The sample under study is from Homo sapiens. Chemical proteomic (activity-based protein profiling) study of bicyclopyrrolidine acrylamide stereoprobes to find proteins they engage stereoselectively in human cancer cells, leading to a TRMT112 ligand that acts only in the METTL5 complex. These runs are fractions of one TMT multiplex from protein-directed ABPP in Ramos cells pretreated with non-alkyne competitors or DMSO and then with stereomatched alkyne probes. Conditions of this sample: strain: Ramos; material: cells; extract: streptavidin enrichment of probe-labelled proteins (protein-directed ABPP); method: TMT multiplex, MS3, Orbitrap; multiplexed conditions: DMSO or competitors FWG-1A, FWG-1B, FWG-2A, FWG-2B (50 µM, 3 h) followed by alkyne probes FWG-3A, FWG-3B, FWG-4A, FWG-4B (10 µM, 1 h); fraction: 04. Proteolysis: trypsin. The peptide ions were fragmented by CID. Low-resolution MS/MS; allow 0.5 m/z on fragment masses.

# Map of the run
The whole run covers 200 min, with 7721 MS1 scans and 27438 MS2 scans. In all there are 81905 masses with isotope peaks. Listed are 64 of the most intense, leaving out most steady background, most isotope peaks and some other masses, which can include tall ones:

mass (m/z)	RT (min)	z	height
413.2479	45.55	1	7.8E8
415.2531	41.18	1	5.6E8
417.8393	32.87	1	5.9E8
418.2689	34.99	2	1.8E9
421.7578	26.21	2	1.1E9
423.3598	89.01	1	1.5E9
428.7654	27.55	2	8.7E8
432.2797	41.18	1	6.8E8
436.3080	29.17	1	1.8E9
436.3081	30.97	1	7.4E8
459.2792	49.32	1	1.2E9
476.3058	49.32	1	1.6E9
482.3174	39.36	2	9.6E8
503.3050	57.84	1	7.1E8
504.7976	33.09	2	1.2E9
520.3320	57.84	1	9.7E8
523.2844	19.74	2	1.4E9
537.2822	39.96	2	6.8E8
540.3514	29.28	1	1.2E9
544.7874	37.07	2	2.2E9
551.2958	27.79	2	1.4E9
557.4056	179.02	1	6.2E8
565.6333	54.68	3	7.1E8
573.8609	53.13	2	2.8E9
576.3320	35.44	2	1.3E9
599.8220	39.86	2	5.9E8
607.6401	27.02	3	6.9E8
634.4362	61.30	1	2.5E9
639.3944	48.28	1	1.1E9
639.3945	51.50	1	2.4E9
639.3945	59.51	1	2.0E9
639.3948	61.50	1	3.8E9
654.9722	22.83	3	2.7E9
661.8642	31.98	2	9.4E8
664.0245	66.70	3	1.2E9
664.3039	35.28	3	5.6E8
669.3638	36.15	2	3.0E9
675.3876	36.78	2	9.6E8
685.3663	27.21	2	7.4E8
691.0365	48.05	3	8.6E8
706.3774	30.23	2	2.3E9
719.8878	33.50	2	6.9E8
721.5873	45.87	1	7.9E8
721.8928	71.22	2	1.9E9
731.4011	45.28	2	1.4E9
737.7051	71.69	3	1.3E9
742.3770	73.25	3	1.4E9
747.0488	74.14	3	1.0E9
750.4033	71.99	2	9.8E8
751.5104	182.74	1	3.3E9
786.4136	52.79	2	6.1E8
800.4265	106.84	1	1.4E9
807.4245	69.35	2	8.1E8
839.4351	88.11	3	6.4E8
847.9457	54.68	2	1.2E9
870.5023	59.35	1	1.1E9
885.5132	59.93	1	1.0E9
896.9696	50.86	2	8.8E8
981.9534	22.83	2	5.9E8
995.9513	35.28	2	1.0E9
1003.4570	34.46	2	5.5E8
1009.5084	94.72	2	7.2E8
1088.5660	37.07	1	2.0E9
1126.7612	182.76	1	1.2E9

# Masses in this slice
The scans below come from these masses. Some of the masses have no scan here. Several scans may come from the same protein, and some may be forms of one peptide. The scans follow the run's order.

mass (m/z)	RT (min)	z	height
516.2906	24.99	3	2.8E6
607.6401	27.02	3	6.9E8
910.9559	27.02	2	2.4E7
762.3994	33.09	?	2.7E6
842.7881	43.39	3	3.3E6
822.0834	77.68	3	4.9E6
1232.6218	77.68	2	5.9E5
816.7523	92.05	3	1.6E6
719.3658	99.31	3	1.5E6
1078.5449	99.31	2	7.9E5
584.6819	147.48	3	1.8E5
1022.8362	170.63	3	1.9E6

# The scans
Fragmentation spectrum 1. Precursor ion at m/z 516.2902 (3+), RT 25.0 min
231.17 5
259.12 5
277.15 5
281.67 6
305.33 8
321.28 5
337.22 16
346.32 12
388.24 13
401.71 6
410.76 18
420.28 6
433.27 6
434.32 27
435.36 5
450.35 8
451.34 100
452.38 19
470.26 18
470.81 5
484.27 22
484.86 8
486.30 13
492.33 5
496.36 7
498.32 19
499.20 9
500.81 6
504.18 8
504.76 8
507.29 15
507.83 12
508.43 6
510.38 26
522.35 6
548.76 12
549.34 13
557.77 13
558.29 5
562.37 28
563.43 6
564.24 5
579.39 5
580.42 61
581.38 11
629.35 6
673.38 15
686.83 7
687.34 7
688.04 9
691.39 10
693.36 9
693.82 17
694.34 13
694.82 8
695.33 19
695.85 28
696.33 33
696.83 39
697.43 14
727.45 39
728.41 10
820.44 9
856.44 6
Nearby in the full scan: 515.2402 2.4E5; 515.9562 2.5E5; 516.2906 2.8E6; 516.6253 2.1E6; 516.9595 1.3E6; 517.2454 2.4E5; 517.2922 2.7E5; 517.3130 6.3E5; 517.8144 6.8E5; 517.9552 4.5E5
Peak assignments:
451.34 y1
580.42 y2
727.45 y3
856.44 y4
562.37 b2
691.39 b3
346.32 b3²⁺
820.44 b4
410.76 b4²⁺
548.76 b6²⁺
433.27 y1-H2O
434.32 y1-NH3
673.38 b3-H2O
484.27 b5²⁺ or y5-H2O²⁺
510.38 precursor-H2O³⁺
435.36 y1-NH3 iso1
452.38 y1 iso1
581.38 y2 iso1
728.41 y3 iso1
Best hit: EK[+304.2071]EEFEK[+304.2071]
Confidence: low
Alternatives: [+304.2071]-SSVLEM[+15.9949]EK[+304.2071] (very low); [+304.2071]-DLASFEEK[+304.2071] (very low)

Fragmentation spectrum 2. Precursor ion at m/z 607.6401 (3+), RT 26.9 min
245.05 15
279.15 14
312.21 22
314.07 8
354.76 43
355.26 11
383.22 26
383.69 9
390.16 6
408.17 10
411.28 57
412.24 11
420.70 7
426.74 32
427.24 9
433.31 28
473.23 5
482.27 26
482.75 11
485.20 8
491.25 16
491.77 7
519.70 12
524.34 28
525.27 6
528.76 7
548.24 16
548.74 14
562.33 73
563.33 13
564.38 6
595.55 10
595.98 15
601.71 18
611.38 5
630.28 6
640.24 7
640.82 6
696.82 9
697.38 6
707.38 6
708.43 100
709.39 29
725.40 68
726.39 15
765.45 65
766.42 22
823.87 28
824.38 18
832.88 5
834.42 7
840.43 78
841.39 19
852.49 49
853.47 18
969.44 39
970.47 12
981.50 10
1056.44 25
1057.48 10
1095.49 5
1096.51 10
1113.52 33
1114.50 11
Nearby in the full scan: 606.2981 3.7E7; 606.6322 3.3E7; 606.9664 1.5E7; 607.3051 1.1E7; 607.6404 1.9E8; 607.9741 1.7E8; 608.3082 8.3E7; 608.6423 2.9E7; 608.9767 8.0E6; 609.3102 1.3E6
Peak assignments:
312.21 y2
411.28 y3
524.34 y4
611.38 y5
708.43 y6
354.76 y6²⁺
765.45 y7
383.22 y7²⁺
852.49 y8
426.74 y8²⁺
981.50 y9
491.25 y9²⁺
1096.51 y10
630.28 y11²⁺
433.31 b1
562.33 b2
725.40 b3
840.43 b4
969.44 b5
485.20 b5²⁺
1056.44 b6
528.76 b6²⁺
1113.52 b7
823.87 b12²⁺
834.42 y8-H2O
482.27 y9-H2O²⁺
707.38 b3-H2O
1095.49 b7-H2O
640.24 b9-H2O²⁺
696.82 b10-H2O²⁺
601.71 precursor-H2O³⁺
412.24 y3 iso1
525.27 y4 iso1
563.33 b2 iso1
709.39 y6 iso1
726.39 b3 iso1
766.42 y7 iso1
841.39 b4 iso1
853.47 y8 iso1
970.47 b5 iso1
1057.48 b6 iso1
1114.50 b7 iso1
Best hit: [+304.2071]-QEYDESGPSIVHR
Confidence: high

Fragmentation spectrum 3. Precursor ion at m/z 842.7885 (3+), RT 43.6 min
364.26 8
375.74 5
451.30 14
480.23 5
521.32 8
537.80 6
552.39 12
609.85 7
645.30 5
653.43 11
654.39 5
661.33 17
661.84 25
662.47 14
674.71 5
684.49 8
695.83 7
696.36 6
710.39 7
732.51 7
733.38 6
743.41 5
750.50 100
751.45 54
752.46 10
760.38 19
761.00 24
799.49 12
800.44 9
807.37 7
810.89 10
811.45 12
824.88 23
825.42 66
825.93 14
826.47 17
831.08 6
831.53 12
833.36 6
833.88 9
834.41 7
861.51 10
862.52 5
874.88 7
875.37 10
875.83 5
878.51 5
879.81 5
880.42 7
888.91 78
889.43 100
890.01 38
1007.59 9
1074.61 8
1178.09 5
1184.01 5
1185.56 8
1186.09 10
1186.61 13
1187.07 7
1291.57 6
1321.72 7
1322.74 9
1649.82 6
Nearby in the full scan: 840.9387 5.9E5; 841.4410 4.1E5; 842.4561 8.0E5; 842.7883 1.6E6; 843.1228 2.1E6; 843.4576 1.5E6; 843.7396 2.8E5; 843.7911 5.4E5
Peak assignments:
451.30 y1
552.39 y2
653.43 y3
750.50 y4
375.74 y4²⁺
878.51 y5
1007.59 y6
1074.61 b6
537.80 b6²⁺
645.30 b8²⁺
695.83 b9²⁺
760.38 b10²⁺
824.88 b11²⁺
889.43 b12²⁺
732.51 y4-H2O
861.51 y5-NH3
654.39 y3 iso1
751.45 y4 iso1
862.52 y5-NH3 iso1
Best hit: [+304.2071]-RELEIESQTEEQPTTK[+304.2071]
Confidence: high

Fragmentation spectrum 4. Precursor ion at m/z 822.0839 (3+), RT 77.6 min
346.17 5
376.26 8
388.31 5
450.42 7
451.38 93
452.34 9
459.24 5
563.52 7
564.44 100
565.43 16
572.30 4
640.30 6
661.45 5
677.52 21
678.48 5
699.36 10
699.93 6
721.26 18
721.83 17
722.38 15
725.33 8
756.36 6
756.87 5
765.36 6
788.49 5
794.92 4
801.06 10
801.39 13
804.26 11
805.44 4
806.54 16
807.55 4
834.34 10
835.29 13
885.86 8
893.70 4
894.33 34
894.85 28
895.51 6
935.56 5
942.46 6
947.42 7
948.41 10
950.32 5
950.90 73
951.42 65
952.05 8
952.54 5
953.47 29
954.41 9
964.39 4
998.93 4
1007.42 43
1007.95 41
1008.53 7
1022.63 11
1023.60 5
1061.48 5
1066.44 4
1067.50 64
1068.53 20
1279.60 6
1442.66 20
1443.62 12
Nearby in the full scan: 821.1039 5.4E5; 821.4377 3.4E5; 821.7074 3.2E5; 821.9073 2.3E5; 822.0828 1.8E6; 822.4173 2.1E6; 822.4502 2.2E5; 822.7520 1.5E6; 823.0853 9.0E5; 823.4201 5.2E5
Peak assignments:
451.38 y1
564.44 y2
677.52 y3
806.54 y4
935.56 y5
1022.63 y6
699.36 y9²⁺
376.26 b1
725.33 b4
953.47 b6
1067.50 b7
1279.60 b9
640.30 b9²⁺
1442.66 b10
721.83 b10²⁺
765.36 b11²⁺
894.33 b13²⁺
950.90 b14²⁺
1007.42 b15²⁺
788.49 y4-H2O
452.34 y1 iso1
565.43 y2 iso1
678.48 y3 iso1
807.55 y4 iso1
954.41 b6 iso1
1023.60 y6 iso1
1068.53 b7 iso1
1443.62 b10 iso1
Best hit: [+304.2071]-ASM[+15.9949]DVENPDYSEEILK[+304.2071]
Confidence: high

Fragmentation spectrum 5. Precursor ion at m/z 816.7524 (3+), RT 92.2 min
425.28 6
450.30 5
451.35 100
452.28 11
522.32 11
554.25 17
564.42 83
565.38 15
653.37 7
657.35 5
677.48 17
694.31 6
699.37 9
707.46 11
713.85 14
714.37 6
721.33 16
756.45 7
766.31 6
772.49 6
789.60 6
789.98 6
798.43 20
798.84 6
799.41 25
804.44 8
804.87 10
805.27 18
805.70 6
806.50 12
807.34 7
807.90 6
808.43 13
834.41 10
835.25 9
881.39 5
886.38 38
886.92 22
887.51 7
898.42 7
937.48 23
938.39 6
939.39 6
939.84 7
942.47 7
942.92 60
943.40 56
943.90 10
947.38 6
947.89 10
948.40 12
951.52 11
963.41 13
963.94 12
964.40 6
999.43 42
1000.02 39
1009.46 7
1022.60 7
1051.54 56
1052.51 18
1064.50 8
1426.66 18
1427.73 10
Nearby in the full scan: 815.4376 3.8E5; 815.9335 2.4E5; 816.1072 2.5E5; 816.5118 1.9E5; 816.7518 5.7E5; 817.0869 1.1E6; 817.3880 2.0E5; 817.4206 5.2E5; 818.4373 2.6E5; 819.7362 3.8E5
Compared with scan 4, the neutral mass is about 15.99 Da lighter. The peaks in common include scan 4's y1, y2, y3, y4, y6 and y9²⁺. Shifted by that mass, divided by the ion's charge: scan 4's b6 to 937.48, b7 to 1051.54, b10 to 1426.66, b10²⁺ to 713.85, b13²⁺ to 886.38.
Peak assignments:
451.35 y1
564.42 y2
677.48 y3
806.50 y4
1022.60 y6
699.37 y9²⁺
756.45 y10²⁺
808.43 b5
937.48 b6
1051.54 b7
1426.66 b10
713.85 b10²⁺
886.38 b13²⁺
942.92 b14²⁺
999.43 b15²⁺
789.60 y4-NH3
452.28 y1 iso1
565.38 y2 iso1
807.34 y4 iso1
938.39 b6 iso1
1052.51 b7 iso1
1427.73 b10 iso1
Best hit: [+304.2071]-ASMDVENPDYSEEILK[+304.2071]
Confidence: high

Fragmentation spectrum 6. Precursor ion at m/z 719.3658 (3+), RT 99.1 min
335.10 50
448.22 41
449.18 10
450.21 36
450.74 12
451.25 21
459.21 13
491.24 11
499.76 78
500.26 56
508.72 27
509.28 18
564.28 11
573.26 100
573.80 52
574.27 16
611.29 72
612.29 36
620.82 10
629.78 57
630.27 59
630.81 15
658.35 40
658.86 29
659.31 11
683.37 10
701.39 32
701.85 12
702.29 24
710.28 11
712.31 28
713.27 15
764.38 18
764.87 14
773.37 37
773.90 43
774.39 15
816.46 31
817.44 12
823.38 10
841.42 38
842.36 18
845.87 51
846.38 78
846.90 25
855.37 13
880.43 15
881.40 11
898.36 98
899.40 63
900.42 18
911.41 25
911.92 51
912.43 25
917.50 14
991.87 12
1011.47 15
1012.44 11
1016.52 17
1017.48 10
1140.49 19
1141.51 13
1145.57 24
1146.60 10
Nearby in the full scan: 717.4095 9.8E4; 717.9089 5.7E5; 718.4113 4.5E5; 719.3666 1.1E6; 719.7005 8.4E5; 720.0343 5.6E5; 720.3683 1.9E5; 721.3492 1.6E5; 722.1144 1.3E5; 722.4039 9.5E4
Peak assignments:
335.10 y2
448.22 y3
611.29 y4
712.31 y5
841.42 y6
898.36 y7
1011.47 y8
1140.49 y9
491.24 b2
816.46 b5
917.50 b6
1016.52 b7
1145.57 b8
573.26 b8²⁺
630.27 b9²⁺
658.35 b10²⁺
773.37 b12²⁺
911.92 b14²⁺
823.38 y6-H2O
880.43 y7-H2O
564.28 b8-H2O²⁺
764.38 b12-H2O²⁺
845.87 b13-H2O²⁺
449.18 y3 iso1
612.29 y4 iso1
713.27 y5 iso1
817.44 b5 iso1
842.36 y6 iso1
899.40 y7 iso1
1012.44 y8 iso1
1017.48 b7 iso1
1141.51 y9 iso1
1146.60 b8 iso1
Best hit: [+304.2071]-GEPEVTVEIGETYLC[+57.0215]R
Confidence: high

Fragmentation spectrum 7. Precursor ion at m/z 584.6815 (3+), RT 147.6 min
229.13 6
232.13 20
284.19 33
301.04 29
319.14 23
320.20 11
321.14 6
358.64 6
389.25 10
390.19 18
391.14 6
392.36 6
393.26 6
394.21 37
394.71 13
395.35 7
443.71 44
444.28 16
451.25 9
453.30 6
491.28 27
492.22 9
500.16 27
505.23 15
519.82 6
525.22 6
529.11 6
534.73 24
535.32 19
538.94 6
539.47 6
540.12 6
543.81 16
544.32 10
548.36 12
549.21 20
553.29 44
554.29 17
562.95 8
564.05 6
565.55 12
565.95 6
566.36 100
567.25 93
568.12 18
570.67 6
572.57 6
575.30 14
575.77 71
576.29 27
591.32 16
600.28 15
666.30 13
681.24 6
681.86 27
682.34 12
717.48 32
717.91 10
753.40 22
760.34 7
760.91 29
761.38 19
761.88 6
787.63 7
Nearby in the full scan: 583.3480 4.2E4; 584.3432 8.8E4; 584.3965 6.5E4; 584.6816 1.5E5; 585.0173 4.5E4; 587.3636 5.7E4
Peak assignments:
232.13 y2
319.14 y3
390.19 y4
553.29 y5
666.30 y6
753.40 y7
787.63 b5
394.21 b5²⁺
543.81 b8²⁺
600.28 b9²⁺
681.86 b10²⁺
717.48 b11²⁺
760.91 b12²⁺
491.28 b7-H2O²⁺
591.32 b9-H2O²⁺
391.14 y4 iso1
554.29 y5 iso1
Best hit: [+304.2071]-VAIQAVLSLYASGR
Confidence: fairly high

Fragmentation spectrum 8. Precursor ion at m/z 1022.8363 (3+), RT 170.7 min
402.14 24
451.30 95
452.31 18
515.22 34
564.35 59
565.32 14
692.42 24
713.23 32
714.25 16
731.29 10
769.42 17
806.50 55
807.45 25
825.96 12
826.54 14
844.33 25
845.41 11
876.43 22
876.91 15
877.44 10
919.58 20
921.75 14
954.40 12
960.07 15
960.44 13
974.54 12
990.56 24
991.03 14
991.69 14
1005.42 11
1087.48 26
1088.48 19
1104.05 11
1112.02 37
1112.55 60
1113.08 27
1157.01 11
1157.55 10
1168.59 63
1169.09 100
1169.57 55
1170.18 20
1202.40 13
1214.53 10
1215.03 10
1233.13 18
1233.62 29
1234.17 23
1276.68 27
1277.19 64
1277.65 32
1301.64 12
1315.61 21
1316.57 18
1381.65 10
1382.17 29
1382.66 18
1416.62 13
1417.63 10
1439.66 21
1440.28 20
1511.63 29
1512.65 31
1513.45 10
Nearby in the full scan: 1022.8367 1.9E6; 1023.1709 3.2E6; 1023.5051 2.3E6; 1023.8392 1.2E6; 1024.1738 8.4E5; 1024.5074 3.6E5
Peak assignments:
451.30 y1
564.35 y2
692.42 y3
806.50 y4
919.58 y5
990.56 y6
769.42 y11²⁺
825.96 y12²⁺
876.43 y13²⁺
1112.55 y17²⁺
1169.09 y18²⁺
1233.62 y19²⁺
1276.68 y20²⁺
1382.17 y22²⁺
402.14 b3
515.22 b4
731.29 b6
844.33 b7
1087.48 b9
1202.40 b10
1315.61 b11
1416.62 b12
974.54 b17²⁺
713.23 b6-H2O
954.40 b8-H2O
1511.63 b13-H2O
452.31 y1 iso1
565.32 y2 iso1
714.25 b6-H2O iso1
807.45 y4 iso1
845.41 b7 iso1
1088.48 b9 iso1
1316.57 b11 iso1
1417.63 b12 iso1
Best hit: [+42.0106]-M[+15.9949]DPLSELQDDLTLDDTSEALNQLK[+304.2071]
Confidence: high

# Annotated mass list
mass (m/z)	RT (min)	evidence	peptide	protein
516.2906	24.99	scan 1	EK[+304.2071]EEFEK[+304.2071] (uncertain)	UTP6, if the peptide is right
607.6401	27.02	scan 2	[+304.2071]-QEYDESGPSIVHR	ACTG1 (or a close relative)
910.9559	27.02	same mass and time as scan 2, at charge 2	[+304.2071]-QEYDESGPSIVHR	ACTG1 (or a close relative)
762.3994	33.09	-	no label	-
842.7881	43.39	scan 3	[+304.2071]-RELEIESQTEEQPTTK[+304.2071]	UTP6
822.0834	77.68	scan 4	[+304.2071]-ASM[+15.9949]DVENPDYSEEILK[+304.2071]	UTP6
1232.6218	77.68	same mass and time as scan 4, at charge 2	[+304.2071]-ASM[+15.9949]DVENPDYSEEILK[+304.2071]	UTP6
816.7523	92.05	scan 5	[+304.2071]-ASMDVENPDYSEEILK[+304.2071]	UTP6
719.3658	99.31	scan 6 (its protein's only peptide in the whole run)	[+304.2071]-GEPEVTVEIGETYLC[+57.0215]R	KAT8 (rests on one peptide)
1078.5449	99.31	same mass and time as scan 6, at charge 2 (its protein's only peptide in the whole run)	[+304.2071]-GEPEVTVEIGETYLC[+57.0215]R	KAT8 (rests on one peptide)
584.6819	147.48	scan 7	[+304.2071]-VAIQAVLSLYASGR	ACTG1 (or a close relative)
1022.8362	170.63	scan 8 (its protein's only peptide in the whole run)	[+42.0106]-M[+15.9949]DPLSELQDDLTLDDTSEALNQLK[+304.2071]	ARHGAP1 (rests on one peptide)

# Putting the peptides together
- Scans 2 and 7: 2 peptides of Actin, cytoplasmic 2 (ACTG1, P63261). These scans cover residues 134-147 and 360-372 of its 375 residues. Each could also come from a close relative.
- Scans 3, 4 and 5: 2 peptides of U3 small nucleolar RNA-associated protein 6 homolog (UTP6, Q9NYH9). These scans cover residues 203-218 and 280-295 of its 597 residues. Scan 1 may belong here too.